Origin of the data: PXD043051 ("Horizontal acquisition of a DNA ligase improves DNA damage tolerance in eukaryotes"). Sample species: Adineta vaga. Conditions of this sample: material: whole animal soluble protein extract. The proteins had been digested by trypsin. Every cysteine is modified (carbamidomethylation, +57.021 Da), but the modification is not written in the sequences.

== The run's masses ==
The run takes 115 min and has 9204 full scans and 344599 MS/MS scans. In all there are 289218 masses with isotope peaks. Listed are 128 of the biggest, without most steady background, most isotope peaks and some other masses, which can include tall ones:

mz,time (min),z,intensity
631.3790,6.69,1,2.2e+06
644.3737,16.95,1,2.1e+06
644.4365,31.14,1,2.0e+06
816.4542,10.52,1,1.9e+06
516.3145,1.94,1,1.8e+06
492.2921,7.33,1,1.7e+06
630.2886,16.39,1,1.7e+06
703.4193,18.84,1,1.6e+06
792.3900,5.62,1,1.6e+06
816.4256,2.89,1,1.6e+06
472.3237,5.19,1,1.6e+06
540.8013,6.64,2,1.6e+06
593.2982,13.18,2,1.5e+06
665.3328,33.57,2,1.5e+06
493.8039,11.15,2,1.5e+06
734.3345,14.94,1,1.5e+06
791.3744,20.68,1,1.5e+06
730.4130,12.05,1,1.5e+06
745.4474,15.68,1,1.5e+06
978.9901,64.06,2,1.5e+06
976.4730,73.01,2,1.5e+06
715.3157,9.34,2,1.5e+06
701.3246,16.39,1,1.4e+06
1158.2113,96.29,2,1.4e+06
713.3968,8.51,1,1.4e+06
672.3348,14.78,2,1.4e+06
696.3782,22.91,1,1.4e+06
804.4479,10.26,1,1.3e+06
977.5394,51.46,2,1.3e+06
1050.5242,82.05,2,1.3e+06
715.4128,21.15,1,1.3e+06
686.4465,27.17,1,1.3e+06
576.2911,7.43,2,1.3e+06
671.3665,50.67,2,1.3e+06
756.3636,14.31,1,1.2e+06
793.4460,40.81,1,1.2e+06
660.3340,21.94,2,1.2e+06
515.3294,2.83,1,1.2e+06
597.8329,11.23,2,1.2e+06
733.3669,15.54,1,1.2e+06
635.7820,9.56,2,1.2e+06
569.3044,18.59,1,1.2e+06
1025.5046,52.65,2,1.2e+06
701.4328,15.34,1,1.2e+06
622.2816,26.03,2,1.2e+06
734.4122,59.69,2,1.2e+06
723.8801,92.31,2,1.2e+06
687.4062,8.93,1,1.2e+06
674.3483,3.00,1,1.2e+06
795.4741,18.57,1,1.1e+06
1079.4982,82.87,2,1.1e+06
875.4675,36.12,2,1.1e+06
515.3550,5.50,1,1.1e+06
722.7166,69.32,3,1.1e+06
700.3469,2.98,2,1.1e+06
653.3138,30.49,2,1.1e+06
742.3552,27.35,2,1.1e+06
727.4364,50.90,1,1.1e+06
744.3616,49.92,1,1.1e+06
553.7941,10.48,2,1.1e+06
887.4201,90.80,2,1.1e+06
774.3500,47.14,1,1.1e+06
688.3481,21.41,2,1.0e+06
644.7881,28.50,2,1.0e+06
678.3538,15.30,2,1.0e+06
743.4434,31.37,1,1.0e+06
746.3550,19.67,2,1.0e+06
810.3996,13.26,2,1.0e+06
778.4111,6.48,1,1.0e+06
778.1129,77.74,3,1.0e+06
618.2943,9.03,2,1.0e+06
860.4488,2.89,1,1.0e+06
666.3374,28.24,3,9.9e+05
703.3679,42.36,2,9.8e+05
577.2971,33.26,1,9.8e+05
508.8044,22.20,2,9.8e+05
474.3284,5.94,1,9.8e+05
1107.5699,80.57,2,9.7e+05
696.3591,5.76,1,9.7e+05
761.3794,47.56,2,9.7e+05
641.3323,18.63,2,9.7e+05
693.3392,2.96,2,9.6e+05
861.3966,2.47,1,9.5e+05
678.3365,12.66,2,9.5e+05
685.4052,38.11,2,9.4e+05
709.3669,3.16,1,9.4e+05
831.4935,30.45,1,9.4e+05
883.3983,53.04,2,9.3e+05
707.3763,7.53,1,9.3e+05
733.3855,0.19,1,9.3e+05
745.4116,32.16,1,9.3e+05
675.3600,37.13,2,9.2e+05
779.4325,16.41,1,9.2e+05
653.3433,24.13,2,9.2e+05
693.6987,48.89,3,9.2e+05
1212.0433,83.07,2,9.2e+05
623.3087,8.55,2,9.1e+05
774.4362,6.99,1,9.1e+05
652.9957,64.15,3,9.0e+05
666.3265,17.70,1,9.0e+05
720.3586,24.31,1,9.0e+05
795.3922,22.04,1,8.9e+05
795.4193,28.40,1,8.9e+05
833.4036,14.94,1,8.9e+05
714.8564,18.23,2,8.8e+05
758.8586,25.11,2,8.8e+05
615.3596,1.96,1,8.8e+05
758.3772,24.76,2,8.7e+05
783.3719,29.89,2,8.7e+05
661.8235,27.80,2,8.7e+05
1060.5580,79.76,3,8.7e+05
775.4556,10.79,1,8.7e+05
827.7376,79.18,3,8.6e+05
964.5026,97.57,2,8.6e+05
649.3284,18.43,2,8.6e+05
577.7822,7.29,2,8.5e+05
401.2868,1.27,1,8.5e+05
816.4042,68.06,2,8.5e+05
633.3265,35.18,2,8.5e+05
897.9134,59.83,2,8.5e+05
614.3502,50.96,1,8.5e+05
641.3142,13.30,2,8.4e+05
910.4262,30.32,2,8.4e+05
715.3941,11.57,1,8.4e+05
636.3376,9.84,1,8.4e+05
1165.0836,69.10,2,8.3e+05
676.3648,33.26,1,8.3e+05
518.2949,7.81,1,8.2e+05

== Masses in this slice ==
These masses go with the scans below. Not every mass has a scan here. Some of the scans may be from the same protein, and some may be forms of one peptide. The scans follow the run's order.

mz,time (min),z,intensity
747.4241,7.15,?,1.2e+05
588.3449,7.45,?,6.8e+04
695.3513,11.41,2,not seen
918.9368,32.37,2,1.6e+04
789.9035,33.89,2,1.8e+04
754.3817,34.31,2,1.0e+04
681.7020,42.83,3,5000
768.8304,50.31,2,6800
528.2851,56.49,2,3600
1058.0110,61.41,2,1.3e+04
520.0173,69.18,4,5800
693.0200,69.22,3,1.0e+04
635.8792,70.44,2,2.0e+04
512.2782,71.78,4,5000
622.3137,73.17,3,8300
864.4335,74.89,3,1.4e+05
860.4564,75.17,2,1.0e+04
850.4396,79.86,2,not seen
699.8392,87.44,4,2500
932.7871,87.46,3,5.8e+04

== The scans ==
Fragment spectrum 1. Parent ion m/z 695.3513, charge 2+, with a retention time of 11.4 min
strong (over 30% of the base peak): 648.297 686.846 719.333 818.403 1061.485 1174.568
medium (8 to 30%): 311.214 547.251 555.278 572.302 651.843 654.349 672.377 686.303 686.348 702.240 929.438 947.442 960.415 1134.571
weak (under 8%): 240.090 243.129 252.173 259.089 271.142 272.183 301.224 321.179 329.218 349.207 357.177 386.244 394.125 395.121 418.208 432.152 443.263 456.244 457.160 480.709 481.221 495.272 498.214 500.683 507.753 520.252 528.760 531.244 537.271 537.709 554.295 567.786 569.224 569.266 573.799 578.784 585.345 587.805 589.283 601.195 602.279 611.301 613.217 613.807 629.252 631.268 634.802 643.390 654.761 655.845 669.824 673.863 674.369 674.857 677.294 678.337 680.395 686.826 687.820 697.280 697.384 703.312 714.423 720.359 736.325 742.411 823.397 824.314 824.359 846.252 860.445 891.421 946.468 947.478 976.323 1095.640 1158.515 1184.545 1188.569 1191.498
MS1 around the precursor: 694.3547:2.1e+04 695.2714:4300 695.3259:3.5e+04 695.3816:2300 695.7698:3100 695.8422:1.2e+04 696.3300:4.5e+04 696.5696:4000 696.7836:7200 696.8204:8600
Labelled peaks: 301.22 = a3, 311.21 = b3-H2O, 329.22 = b3, 357.18 = int. LNE, 418.21 = y3, 443.26 = b4, 456.24 = int. LNEV, 531.24 = y9²⁺, 547.25 = y4, 554.30 = b5-H2O, 555.28 = b5-NH3, 572.30 = b5, 578.78 = y10-H2O²⁺, 631.27 = y5-NH3, 648.30 = y5, 651.84 = y11²⁺, 654.35 = b6-NH3, 686.35 = precursor-H2O²⁺, 686.85 = precursor-NH3²⁺, 719.33 = y6, 742.41 = b7, 818.40 = y7, 929.44 = y8-H2O, 947.44 = y8, 1061.49 = y9, 1174.57 = y10
Putative peptide: SKLNEVATENER (almost certain)
From: a variant or close relative of Dynein axonemal heavy chain 7 (EDS130_LOCUS5955, A0A813U8H9, Adineta ricciae)

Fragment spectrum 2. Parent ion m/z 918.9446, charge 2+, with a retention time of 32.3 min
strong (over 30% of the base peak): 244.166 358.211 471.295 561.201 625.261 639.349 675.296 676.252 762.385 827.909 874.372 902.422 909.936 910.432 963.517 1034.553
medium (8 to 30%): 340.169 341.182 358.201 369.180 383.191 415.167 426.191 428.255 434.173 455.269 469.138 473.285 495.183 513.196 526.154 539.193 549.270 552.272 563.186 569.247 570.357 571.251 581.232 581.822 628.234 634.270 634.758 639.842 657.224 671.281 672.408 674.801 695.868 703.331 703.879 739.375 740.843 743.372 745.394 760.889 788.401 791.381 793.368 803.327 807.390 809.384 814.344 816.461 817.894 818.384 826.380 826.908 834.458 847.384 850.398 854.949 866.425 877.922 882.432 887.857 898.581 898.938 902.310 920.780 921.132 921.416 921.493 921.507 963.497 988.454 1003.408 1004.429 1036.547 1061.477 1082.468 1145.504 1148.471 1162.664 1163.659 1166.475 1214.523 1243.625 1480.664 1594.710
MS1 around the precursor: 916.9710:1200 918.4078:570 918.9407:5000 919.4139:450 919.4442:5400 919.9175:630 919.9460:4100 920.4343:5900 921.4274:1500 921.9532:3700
Labelled peaks: 244.17 = y2, 341.18 = y3-NH3, 358.21 = y3, 428.26 = int. TVIN, 471.30 = y4, 561.20 = b5, 570.36 = y5, 581.82 = y10²⁺, 625.26 = b11-H2O²⁺, 634.27 = b11²⁺, 657.22 = b6-H2O, 674.80 = b12-H2O²⁺, 675.30 = b12-NH3²⁺, 760.89 = y13²⁺, 803.33 = b7, 816.46 = y7-H2O, 817.89 = y14-NH3²⁺, 834.46 = y7, 874.37 = b8, 909.94 = precursor-H2O²⁺, 910.43 = precursor-NH3²⁺, 963.52 = y8, 1003.41 = b9, 1034.55 = y9, 1148.47 = b10-H2O, 1162.66 = y10, 1163.66 = y10+i, 1166.48 = b10
Putative peptide: GQMDENKAEYTVINPK (almost certain)
From: a variant or close relative of Dynein axonemal heavy chain 7 (EDS130_LOCUS5955, A0A813U8H9, Adineta ricciae)

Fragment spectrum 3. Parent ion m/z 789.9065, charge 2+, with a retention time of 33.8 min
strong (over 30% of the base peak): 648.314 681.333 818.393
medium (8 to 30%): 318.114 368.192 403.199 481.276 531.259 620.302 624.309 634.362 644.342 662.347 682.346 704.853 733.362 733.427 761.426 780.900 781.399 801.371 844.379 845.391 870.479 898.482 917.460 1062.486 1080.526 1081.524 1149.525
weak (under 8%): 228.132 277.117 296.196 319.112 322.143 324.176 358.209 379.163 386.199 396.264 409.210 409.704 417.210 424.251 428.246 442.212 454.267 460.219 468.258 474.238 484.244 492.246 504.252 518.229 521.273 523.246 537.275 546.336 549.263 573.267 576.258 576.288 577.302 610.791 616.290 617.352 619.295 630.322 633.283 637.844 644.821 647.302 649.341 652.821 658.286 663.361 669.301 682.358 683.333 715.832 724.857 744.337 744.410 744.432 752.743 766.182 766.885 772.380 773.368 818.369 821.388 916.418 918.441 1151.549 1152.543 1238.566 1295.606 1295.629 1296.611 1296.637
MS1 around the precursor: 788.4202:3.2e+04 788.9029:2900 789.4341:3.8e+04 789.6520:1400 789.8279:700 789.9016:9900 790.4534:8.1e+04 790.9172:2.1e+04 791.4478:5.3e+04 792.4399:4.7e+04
Labelled peaks: 228.13 = int. GLG, 379.16 = int. SQY, 409.70 = y7²⁺, 428.25 = b5, 481.28 = b6-H2O, 537.28 = y4, 576.29 = y10²⁺, 610.79 = y11-H2O²⁺, 624.31 = y5, 644.34 = b7-H2O, 648.31 = y12²⁺, 662.35 = b7, 681.33 = y6, 704.85 = y13²⁺, 724.86 = y14-NH3²⁺, 733.36 = y14²⁺, 733.43 = a8, 761.43 = b8, 780.90 = precursor-H2O²⁺, 781.40 = precursor-NH3²⁺, 801.37 = y7-NH3, 818.39 = y7, 870.48 = a9, 898.48 = b9, 917.46 = y8, 1080.53 = y9, 1081.52 = y9+i, 1151.55 = y10, 1295.61 = y12, 1296.61 = y12+i
Putative peptide: LGLGSAYVHGSQYAR (almost certain)
From: Dolichol-phosphate mannosyltransferase subunit 1 (EDS130_LOCUS7475, A0A813WDM0, Adineta ricciae)
Further peaks fit a co-eluting peptide: MEGISFASAGEHDTK [z=2] - 318.11 = b3, 518.23 = b5, 844.38 = y8, 1062.49 = y10, 1149.53 = y11

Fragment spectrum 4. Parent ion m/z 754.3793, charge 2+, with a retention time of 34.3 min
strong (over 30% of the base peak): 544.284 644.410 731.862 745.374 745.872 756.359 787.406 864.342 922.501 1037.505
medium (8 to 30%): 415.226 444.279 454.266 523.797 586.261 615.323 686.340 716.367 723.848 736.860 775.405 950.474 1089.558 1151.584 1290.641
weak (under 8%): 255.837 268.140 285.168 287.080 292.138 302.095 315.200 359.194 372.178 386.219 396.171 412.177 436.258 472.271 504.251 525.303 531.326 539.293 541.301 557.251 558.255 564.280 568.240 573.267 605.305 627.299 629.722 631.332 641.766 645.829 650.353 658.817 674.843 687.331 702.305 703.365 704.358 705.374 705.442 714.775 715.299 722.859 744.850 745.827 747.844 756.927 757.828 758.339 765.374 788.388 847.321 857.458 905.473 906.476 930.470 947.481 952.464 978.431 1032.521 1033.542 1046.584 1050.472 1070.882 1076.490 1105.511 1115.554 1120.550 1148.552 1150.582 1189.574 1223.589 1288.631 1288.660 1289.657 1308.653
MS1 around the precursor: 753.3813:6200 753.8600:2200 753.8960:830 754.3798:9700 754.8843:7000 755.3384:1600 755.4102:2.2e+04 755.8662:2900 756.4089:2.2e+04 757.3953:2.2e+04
Labelled peaks: 268.14 = b2-NH3, 285.17 = b2, 386.22 = a3, 415.23 = y4-NH3, 531.33 = y5, 568.24 = b5-H2O, 586.26 = b5, 644.41 = y6, 658.82 = b12-NH3²⁺, 745.37 = precursor-H2O²⁺, 745.87 = precursor-NH3²⁺, 847.32 = b7-NH3, 864.34 = b7, 905.47 = y8-NH3, 922.50 = y8, 1076.49 = b9, 1189.57 = b10, 1223.59 = y11
Putative peptide: QREGDYDIVIGSR (almost certain)
From: a variant or close relative of Dolichol-phosphate mannosyltransferase subunit 1 (EDS130_LOCUS7475, A0A813WDM0, Adineta ricciae)

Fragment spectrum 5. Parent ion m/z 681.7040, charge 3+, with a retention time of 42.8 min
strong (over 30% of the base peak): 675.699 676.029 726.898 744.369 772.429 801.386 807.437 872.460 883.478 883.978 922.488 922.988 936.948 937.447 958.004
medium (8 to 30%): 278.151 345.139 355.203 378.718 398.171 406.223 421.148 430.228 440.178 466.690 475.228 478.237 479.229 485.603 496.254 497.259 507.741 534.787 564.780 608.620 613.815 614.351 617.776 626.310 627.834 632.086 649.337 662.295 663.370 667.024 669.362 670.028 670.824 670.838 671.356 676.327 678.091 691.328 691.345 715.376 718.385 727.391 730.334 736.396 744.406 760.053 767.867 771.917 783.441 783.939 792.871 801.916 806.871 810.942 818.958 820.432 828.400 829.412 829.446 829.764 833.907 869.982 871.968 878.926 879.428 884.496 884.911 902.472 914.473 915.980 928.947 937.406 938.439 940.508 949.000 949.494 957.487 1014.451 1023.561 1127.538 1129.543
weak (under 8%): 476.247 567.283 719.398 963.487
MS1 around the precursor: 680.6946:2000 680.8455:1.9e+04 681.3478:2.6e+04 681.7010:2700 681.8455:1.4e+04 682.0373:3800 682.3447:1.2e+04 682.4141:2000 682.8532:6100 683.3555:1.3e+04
Labelled peaks: 278.15 = y2, 355.20 = int. KPE, 430.23 = b4, 478.24 = y4, 614.35 = b6, 675.70 = precursor-H2O³⁺, 676.03 = precursor-NH3³⁺, 715.38 = y12²⁺, 718.39 = b13-NH3²⁺, 726.90 = b13²⁺, 771.92 = y13²⁺, 783.44 = b14²⁺, 807.44 = y14²⁺, 818.96 = b15²⁺, 871.97 = y15²⁺, 883.48 = b16²⁺, 883.98 = b16²⁺+i, 922.49 = y16²⁺, 922.99 = y16²⁺+i, 949.00 = b17²⁺, 949.49 = y17-NH3²⁺, 958.00 = y17²⁺
Putative peptide: KATEALNT(+27.99)IKPEQIAEMK (about even)
From: a variant or close relative of Dynein axonemal heavy chain 7 (EDS130_LOCUS5955, A0A813U8H9, Adineta ricciae), if the peptide is right

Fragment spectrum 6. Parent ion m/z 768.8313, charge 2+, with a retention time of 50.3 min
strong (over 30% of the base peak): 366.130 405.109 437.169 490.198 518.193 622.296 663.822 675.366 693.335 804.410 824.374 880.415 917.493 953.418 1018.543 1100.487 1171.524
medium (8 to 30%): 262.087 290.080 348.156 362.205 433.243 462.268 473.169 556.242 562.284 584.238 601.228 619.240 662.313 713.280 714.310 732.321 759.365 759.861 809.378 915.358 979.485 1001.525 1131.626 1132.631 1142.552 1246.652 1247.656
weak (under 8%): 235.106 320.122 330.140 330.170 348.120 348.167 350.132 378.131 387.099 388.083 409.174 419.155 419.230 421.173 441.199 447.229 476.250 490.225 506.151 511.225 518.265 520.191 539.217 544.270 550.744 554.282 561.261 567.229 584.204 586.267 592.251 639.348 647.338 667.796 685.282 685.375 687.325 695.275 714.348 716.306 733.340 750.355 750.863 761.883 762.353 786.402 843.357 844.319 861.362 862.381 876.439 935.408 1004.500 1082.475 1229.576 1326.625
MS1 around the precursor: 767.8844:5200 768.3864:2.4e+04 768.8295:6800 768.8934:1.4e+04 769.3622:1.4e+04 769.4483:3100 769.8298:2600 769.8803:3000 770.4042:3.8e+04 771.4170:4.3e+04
Labelled peaks: 348.12 = b3-H2O, 348.16 = int. AFE, 350.13 = int. DYA, 366.13 = b3, 409.17 = a4, 419.16 = b4-H2O, 437.17 = b4, 462.27 = y4, 550.74 = y9²⁺, 556.24 = a5, 584.24 = b5, 586.27 = y10²⁺, 622.30 = y5, 667.80 = y11²⁺, 685.28 = a6, 693.34 = y6, 695.28 = b6-H2O, 713.28 = b6, 716.31 = y12-H2O²⁺, 824.37 = y7, 844.32 = b7, 915.36 = b8, 935.41 = y8-H2O, 953.42 = y8, 1082.48 = y9-H2O, 1100.49 = y9, 1171.52 = y10
Putative peptide: SDYAFEMACSTVR (almost certain)
From: a variant or close relative of Dynein axonemal heavy chain 7 (EDS130_LOCUS5955, A0A813U8H9, Adineta ricciae)
Further peaks fit a co-eluting peptide: CEDITIELEASQK [z=2] - 290.08 = b2, 362.21 = y3, 405.11 = b3, 433.24 = y4, 518.19 = b4, 562.28 = y5, 619.24 = b5, 675.37 = y6, 732.32 = b6, 804.41 = y7, 861.36 = b7, 917.49 = y8, 1018.54 = y9, 1131.63 = y10, 1246.65 = y11

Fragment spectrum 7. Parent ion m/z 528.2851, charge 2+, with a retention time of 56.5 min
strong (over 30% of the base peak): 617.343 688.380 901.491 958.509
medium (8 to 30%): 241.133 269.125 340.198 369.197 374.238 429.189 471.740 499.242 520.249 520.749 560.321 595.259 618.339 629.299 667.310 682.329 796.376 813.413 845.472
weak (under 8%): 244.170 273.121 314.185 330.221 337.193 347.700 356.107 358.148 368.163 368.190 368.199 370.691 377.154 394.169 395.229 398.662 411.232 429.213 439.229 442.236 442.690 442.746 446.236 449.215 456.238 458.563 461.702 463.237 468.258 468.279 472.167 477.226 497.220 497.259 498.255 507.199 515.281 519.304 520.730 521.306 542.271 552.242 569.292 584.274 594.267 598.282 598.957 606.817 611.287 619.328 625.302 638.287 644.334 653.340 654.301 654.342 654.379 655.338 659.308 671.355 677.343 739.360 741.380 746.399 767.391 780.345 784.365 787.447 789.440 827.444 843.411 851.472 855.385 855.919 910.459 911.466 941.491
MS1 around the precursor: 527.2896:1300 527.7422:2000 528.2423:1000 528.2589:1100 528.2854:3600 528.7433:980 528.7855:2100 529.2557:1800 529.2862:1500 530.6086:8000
Labelled peaks: 269.13 = b4, 340.20 = a5, 368.19 = b5, 374.24 = y3, 429.19 = int. AGWN, 439.23 = b6, 560.32 = y4, 617.34 = y5, 671.36 = y6-NH3, 682.33 = b8, 688.38 = y6, 787.45 = y7, 796.38 = b9, 827.44 = y8-NH3, 901.49 = y9, 941.49 = y10-NH3, 958.51 = y10
Putative peptide: PGGGVAGWNLK (almost certain)
From: Dolichol-phosphate mannosyltransferase subunit 1 (EDS130_LOCUS7475, A0A813WDM0, Adineta ricciae)

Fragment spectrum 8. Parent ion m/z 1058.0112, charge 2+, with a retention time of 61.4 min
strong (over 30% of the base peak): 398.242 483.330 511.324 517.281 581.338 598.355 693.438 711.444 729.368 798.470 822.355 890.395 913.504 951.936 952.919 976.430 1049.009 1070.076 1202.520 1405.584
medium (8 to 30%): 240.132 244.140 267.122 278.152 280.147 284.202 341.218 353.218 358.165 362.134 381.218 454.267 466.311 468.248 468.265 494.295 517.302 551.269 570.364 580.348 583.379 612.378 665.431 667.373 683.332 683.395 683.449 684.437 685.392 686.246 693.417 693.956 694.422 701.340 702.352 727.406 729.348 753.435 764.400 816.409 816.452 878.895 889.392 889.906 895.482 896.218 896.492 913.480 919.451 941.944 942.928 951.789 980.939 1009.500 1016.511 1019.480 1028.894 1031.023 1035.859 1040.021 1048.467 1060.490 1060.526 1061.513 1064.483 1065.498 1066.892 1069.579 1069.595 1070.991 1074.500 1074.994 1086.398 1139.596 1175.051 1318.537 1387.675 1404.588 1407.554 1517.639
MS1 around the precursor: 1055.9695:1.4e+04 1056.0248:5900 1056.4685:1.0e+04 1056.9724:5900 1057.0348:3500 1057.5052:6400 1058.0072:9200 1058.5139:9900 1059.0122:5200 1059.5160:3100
Labelled peaks: 278.15 = y2, 341.22 = b3, 381.22 = b4-NH3, 398.24 = b4, 483.33 = a5, 494.30 = b5-NH3, 511.32 = b5, 517.28 = y5, 570.36 = a6, 580.35 = b6-H2O, 581.34 = b6-NH3, 598.36 = b6, 683.45 = a7, 686.25 = int. PESCPD, 693.44 = b7-H2O, 694.42 = b7-NH3, 711.44 = b7, 729.37 = y7, 798.47 = b8, 878.90 = y17-H2O²⁺, 889.39 = y8, 895.48 = b9-H2O, 896.49 = b9-H2O+i, 913.50 = b9, 942.93 = y18-H2O²⁺, 951.94 = y18²⁺, 976.43 = y9, 1049.01 = precursor-H2O²⁺, 1139.60 = b11, 1202.52 = y11, 1404.59 = y13, 1405.58 = y13+i, 1517.64 = y14
Putative peptide: VIQGLSLSDPESCPDPAAMK (almost certain)
From: a variant or close relative of Dynein axonemal heavy chain 7 (EDS130_LOCUS5955, A0A813U8H9, Adineta ricciae)

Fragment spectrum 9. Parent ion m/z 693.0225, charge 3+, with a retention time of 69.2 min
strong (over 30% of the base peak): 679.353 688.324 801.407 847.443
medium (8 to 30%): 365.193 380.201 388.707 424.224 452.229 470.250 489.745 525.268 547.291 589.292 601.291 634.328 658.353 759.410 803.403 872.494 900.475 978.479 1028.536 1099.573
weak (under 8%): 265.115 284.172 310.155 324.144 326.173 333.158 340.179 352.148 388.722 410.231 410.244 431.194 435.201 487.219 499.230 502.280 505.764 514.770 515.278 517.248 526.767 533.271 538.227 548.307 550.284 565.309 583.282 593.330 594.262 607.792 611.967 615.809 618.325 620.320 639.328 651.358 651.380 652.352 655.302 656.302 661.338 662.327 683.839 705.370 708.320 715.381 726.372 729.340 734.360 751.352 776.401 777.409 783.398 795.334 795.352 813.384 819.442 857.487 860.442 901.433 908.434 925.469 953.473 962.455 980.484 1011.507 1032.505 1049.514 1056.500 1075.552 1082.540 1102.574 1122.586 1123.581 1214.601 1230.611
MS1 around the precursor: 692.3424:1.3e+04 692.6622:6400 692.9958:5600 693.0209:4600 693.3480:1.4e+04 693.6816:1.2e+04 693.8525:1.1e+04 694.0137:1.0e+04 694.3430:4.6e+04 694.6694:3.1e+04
Labelled peaks: 284.17 = y2, 324.14 = int. WH, 340.18 = b6²⁺, 365.19 = b3, 388.71 = b7²⁺, 424.22 = b8²⁺, 435.20 = b4-NH3, 452.23 = b4, 470.25 = y3, 489.75 = b9²⁺, 499.23 = int. PAMAQ, 505.76 = y8-H2O²⁺, 514.77 = y8²⁺, 525.27 = b10²⁺, 550.28 = y9²⁺, 565.31 = b5, 583.28 = y4-H2O, 589.29 = b11²⁺, 601.29 = y4, 615.81 = y10²⁺, 651.36 = a6, 661.34 = b6-H2O, 662.33 = b6-NH3, 679.35 = b6, 688.32 = y5, 776.40 = b7, 783.40 = y6-H2O, 801.41 = y6, 819.44 = a8, 847.44 = b8, 900.48 = y7, 925.47 = y16²⁺, 978.48 = b9, 1011.51 = y8-NH3, 1028.54 = y8, 1049.51 = b10, 1082.54 = y9-NH3, 1099.57 = y9, 1230.61 = y10
Putative peptide: NLHSINPAMAQVLSMWHK (almost certain)
From: a variant or close relative of Dynein axonemal heavy chain 7 (EDS130_LOCUS5955, A0A813U8H9, Adineta ricciae)

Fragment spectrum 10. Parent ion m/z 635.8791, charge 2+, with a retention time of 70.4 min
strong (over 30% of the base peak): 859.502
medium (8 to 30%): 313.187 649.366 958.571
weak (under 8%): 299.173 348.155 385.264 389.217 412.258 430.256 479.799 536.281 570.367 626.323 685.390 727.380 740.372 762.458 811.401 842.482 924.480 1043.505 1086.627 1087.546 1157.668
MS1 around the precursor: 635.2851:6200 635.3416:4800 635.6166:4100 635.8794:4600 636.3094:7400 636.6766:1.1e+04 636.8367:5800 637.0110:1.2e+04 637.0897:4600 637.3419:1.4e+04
Labelled peaks: 299.17 = int. AQV, 313.19 = b3, 389.22 = y3, 412.26 = b4, 430.26 = y7²⁺, 536.28 = y4, 570.37 = int. PIIFV, 649.37 = y5, 685.39 = int. PIIFVD, 762.46 = y6, 842.48 = y7-NH3, 859.50 = y7, 958.57 = y8, 1086.63 = y9, 1157.67 = y10
Putative peptide: IAQVPIIFVDR (almost certain)
From: a variant or close relative of Dolichol-phosphate mannosyltransferase subunit 1 (EDS130_LOCUS7475, A0A813WDM0, Adineta ricciae)

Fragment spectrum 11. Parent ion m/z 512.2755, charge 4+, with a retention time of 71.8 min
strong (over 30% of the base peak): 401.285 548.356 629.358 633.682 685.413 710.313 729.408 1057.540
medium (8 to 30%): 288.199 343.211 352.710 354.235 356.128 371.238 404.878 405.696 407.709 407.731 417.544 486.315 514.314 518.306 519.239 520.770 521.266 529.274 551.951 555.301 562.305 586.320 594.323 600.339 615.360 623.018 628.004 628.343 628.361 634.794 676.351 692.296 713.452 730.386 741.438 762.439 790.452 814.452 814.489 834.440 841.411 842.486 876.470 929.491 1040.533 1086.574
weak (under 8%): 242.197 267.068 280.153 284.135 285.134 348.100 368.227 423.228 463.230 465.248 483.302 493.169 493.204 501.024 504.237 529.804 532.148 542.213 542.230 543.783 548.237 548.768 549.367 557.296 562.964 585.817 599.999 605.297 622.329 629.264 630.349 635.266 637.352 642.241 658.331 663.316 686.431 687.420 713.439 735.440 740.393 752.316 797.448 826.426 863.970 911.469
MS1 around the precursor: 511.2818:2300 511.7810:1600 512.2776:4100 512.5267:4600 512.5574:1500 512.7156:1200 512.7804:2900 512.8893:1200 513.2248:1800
Labelled peaks: none
Putative peptide: unidentified

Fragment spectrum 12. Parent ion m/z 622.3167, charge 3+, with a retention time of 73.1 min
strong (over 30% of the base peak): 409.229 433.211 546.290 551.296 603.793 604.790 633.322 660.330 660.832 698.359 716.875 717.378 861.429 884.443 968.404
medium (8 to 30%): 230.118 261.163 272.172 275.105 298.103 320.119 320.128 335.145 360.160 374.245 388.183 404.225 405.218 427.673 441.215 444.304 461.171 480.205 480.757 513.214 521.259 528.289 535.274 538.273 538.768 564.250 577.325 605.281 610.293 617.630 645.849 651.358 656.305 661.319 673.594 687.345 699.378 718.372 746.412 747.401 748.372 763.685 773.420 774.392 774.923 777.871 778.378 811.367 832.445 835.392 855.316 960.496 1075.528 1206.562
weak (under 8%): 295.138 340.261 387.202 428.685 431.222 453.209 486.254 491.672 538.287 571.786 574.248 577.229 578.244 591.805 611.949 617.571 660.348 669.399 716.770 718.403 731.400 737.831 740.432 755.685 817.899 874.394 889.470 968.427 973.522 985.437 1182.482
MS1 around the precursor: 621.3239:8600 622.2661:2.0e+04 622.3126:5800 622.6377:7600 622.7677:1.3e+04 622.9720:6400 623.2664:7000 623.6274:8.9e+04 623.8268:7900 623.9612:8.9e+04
Labelled peaks: 272.17 = y2, 320.13 = b3, 340.26 = int. LII, 360.16 = int. IMD, 374.25 = int. FLI, 405.22 = a4, 409.23 = y3, 431.22 = y7²⁺, 433.21 = b4, 453.21 = int. DLSH, 461.17 = int. MDVD, 480.76 = y8²⁺, 528.29 = b5-H2O, 538.27 = y9²⁺, 546.29 = b5, 603.79 = y10²⁺, 633.32 = y5, 660.33 = y11²⁺, 716.88 = y12²⁺, 717.38 = y12²⁺+i, 746.41 = y6, 773.42 = y13²⁺, 861.43 = y7, 960.50 = y8, 1075.53 = y9, 1206.56 = y10
Putative peptide: GDFLIIMDVDLSHHPR (almost certain)
From: Dolichol-phosphate mannosyltransferase subunit 1 (EDS130_LOCUS7475, A0A813WDM0, Adineta ricciae)

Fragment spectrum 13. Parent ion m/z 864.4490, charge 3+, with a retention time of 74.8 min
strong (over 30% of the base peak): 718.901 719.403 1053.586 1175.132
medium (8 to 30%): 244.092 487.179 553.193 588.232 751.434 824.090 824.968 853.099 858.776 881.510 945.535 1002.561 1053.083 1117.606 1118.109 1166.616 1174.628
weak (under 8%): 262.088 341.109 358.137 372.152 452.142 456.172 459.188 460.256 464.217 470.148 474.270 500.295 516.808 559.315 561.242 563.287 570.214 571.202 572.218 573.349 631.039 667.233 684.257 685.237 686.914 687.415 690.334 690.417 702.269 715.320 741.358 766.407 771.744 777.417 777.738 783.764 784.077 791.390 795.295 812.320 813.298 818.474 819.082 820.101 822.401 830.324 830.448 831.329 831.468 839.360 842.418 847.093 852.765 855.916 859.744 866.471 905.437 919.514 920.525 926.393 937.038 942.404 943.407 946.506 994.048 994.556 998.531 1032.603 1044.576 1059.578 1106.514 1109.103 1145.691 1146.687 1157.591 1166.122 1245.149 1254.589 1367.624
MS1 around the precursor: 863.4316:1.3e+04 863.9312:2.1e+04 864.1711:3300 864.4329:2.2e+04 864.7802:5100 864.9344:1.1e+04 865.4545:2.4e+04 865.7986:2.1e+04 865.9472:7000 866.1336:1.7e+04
Labelled peaks: 244.09 = b2, 341.11 = b3-NH3, 358.14 = b3, 372.15 = int. QNE, 470.15 = b4-NH3, 487.18 = b4, 516.81 = y9²⁺, 570.21 = b5-H2O, 571.20 = b5-NH3, 573.35 = y10²⁺, 588.23 = b5, 684.26 = b6-H2O, 685.24 = b6-NH3, 686.91 = y12²⁺, 690.42 = y6, 702.27 = b6, 751.43 = y13²⁺, 812.32 = b7-H2O, 813.30 = b7-NH3, 818.47 = y7, 824.97 = y14²⁺, 830.32 = b7, 858.78 = precursor-NH3³⁺, 881.51 = y15²⁺, 919.51 = y8, 926.39 = b8-NH3, 937.04 = y16-NH3²⁺, 943.41 = b8, 945.54 = y16²⁺, 994.05 = y17-NH3²⁺, 994.56 = y17-NH3²⁺+i, 1002.56 = y17²⁺, 1032.60 = y9, 1044.58 = y18-NH3²⁺, 1053.08 = y18²⁺, 1053.59 = y18²⁺+i, 1109.10 = y19-NH3²⁺, 1117.61 = y19²⁺, 1118.11 = y19²⁺+i, 1145.69 = y10, 1146.69 = y10+i, 1166.12 = y20-NH3²⁺, 1174.63 = y20²⁺, 1175.13 = y20²⁺+i
Putative peptide: DQNETNQLFENILLTQTKS(+27.99)KAK (about even); or DQNETNQLFENILLTQT(+27.99)KSKAK (less likely)
From: a variant or close relative of Dynein axonemal heavy chain 7 (EDS130_LOCUS5955, A0A813U8H9, Adineta ricciae), if the peptide is right

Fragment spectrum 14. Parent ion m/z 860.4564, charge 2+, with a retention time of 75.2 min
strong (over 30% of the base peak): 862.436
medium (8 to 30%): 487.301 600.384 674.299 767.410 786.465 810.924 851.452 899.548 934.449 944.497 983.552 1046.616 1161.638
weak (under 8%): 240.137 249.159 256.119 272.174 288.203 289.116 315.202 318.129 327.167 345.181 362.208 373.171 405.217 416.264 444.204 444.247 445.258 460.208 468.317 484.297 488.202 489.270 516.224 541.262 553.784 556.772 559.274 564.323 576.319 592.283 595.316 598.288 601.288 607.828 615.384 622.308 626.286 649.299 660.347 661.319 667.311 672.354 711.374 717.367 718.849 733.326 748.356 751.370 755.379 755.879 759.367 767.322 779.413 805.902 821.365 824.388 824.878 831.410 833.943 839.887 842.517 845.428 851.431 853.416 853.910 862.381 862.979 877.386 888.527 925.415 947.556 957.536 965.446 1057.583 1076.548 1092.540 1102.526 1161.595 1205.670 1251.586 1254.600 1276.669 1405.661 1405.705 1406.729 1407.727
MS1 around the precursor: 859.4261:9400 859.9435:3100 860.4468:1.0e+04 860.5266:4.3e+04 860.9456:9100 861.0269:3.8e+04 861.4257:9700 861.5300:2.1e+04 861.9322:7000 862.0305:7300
Labelled peaks: 288.20 = y2, 315.20 = b3, 373.17 = int. KED, 416.26 = y3, 444.25 = b4, 460.21 = int. SKED, 487.30 = y4, 488.20 = int. KEDD, 541.26 = b5-H2O, 559.27 = b5, 600.38 = y5, 674.30 = b6, 767.41 = y12²⁺, 786.47 = y6, 810.92 = y13²⁺, 821.37 = b7, 851.45 = precursor-H2O²⁺, 899.55 = y7, 934.45 = b8, 1046.62 = y8, 1102.53 = b9-H2O, 1161.64 = y9, 1276.67 = y10, 1405.71 = y11
Putative peptide: VSKEDDFLWLAQLR (almost certain)
From: a variant or close relative of Dynein axonemal heavy chain 7 (EDS130_LOCUS5955, A0A813U8H9, Adineta ricciae)

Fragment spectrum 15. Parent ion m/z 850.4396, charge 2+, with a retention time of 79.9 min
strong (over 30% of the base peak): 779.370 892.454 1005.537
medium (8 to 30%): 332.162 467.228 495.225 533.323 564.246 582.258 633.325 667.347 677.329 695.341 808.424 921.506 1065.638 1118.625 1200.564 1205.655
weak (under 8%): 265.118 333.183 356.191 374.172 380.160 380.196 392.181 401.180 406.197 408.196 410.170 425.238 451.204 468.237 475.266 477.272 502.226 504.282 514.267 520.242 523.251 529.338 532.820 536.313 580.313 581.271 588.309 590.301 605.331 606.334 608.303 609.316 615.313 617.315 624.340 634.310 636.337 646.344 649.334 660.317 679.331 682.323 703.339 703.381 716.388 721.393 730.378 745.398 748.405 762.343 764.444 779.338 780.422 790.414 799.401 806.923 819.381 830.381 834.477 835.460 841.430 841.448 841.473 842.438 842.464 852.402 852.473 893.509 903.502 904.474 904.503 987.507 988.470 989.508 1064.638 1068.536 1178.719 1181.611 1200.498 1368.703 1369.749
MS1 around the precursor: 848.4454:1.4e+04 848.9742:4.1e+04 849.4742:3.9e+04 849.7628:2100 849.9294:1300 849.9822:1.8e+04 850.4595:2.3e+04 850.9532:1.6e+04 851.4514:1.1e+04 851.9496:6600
Labelled peaks: 265.12 = int. TY, 332.16 = b3, 401.18 = y3-NH3, 408.20 = int. PFY, 467.23 = a4, 477.27 = int. YSIL, 495.23 = b4, 564.25 = b5-H2O, 581.27 = y4, 582.26 = b5, 667.35 = a6, 677.33 = b6-H2O, 682.32 = y5, 695.34 = b6, 721.39 = int. PFYSIL, 762.34 = y6-NH3, 779.37 = y6, 790.41 = b7-H2O, 806.92 = y13²⁺, 808.42 = b7, 841.43 = precursor-H2O²⁺, 892.45 = y7, 893.51 = a8, 903.50 = b8-H2O, 904.50 = b8-H2O+i, 921.51 = b8, 1005.54 = y8, 1118.63 = y9, 1205.66 = y10
Putative peptide: SPFYSILLPTYNER (almost certain)
From: Dolichol-phosphate mannosyltransferase subunit 1 (EDS130_LOCUS7475, A0A813WDM0, Adineta ricciae)
Further peaks fit a co-eluting peptide: EYLNLPPEIVPATLK [z=2] - 406.20 = b3, 520.24 = b4, 529.34 = y5, 633.33 = b5, 730.38 = b6, 1064.64 = y10

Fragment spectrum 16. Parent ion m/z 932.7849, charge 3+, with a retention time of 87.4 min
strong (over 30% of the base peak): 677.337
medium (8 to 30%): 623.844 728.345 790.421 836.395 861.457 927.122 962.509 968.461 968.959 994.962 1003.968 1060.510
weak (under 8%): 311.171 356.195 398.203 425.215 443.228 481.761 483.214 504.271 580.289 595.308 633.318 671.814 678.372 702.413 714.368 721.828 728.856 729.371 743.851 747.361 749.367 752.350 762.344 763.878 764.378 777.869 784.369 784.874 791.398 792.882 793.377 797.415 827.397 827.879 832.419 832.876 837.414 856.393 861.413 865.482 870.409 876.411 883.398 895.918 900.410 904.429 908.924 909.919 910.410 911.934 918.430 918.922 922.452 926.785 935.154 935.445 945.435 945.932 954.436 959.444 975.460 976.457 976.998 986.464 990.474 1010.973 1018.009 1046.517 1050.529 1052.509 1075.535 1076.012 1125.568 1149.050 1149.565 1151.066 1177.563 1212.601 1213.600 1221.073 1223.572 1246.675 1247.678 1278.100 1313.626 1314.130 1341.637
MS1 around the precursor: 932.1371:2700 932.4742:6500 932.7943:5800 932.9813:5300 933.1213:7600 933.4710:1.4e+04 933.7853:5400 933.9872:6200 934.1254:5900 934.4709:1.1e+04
Labelled peaks: 356.20 = b4, 425.22 = b5-H2O, 443.23 = b5, 481.76 = y8²⁺, 483.21 = b6-NH3, 580.29 = y4, 671.81 = b13²⁺, 677.34 = y5, 728.35 = b14²⁺, 762.34 = b8, 784.37 = b15-NH3²⁺, 784.87 = b15-NH3²⁺+i, 790.42 = y6, 792.88 = b15²⁺, 793.38 = b15²⁺+i, 827.40 = b16-H2O²⁺, 827.88 = b16-NH3²⁺, 836.40 = b16²⁺, 861.41 = b9, 861.46 = y7, 908.92 = b17-H2O²⁺, 911.93 = y15²⁺, 926.79 = precursor-H2O³⁺, 927.12 = precursor-NH3³⁺, 959.44 = b18-H2O²⁺, 962.51 = y8, 968.46 = b18²⁺, 968.96 = b18²⁺+i, 994.96 = b19-H2O²⁺, 1003.97 = b19²⁺, 1018.01 = y17²⁺, 1060.51 = b20²⁺, 1075.54 = y18²⁺, 1125.57 = y9, 1149.05 = y19²⁺, 1177.56 = y20²⁺, 1212.60 = y10, 1213.60 = y10+i, 1221.07 = y21²⁺, 1278.10 = y22²⁺, 1313.63 = y23²⁺, 1314.13 = y23²⁺+i, 1341.64 = y11
Putative peptide: VAANSGFDVLCHAIESYTAIPYNQR (almost certain)
From: a variant or close relative of Dynein axonemal heavy chain 7 (EDS130_LOCUS5955, A0A813U8H9, Adineta ricciae)

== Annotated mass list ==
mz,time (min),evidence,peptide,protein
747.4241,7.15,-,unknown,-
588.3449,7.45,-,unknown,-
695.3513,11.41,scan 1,SKLNEVATENER,a variant or close relative of Dynein axonemal heavy chain 7 (A0A813U8H9)
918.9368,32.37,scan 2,GQMDENKAEYTVINPK,a variant or close relative of Dynein axonemal heavy chain 7 (A0A813U8H9)
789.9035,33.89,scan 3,LGLGSAYVHGSQYAR,Dolichol-phosphate mannosyltransferase subunit 1 (A0A813WDM0)
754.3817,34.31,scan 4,QREGDYDIVIGSR,a variant or close relative of Dolichol-phosphate mannosyltransferase subunit 1 (A0A813WDM0)
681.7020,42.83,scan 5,KATEALNT(+27.99)IKPEQIAEMK (uncertain),"a variant or close relative of Dynein axonemal heavy chain 7 (A0A813U8H9), if the peptide is right"
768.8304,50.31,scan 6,SDYAFEMACSTVR,a variant or close relative of Dynein axonemal heavy chain 7 (A0A813U8H9)
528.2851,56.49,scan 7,PGGGVAGWNLK,Dolichol-phosphate mannosyltransferase subunit 1 (A0A813WDM0)
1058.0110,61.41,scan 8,VIQGLSLSDPESCPDPAAMK,a variant or close relative of Dynein axonemal heavy chain 7 (A0A813U8H9)
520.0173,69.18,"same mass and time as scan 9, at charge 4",NLHSINPAMAQVLSMWHK,a variant or close relative of Dynein axonemal heavy chain 7 (A0A813U8H9)
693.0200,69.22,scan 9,NLHSINPAMAQVLSMWHK,a variant or close relative of Dynein axonemal heavy chain 7 (A0A813U8H9)
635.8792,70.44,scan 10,IAQVPIIFVDR,a variant or close relative of Dolichol-phosphate mannosyltransferase subunit 1 (A0A813WDM0)
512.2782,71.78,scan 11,unknown,-
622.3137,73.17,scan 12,GDFLIIMDVDLSHHPR,Dolichol-phosphate mannosyltransferase subunit 1 (A0A813WDM0)
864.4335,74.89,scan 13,DQNETNQLFENILLTQTKS(+27.99)KAK (only a guess),"a variant or close relative of Dynein axonemal heavy chain 7 (A0A813U8H9), if the peptide is right"
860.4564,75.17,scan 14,VSKEDDFLWLAQLR,a variant or close relative of Dynein axonemal heavy chain 7 (A0A813U8H9)
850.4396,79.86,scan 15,SPFYSILLPTYNER,Dolichol-phosphate mannosyltransferase subunit 1 (A0A813WDM0)
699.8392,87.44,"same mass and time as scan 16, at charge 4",VAANSGFDVLCHAIESYTAIPYNQR,a variant or close relative of Dynein axonemal heavy chain 7 (A0A813U8H9)
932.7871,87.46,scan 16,VAANSGFDVLCHAIESYTAIPYNQR,a variant or close relative of Dynein axonemal heavy chain 7 (A0A813U8H9)

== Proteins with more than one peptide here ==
- Scans 1, 2, 6, 8, 9, 14 and 16: 7 peptides of Dynein axonemal heavy chain 7 (EDS130_LOCUS5955, A0A813U8H9, Adineta ricciae) or of its close relatives. Scans 5 and 13 may belong here too.
- Scans 3, 4, 7, 10, 12 and 15: 6 peptides of Dolichol-phosphate mannosyltransferase subunit 1 (EDS130_LOCUS7475, A0A813WDM0, Adineta ricciae) or of its close relatives.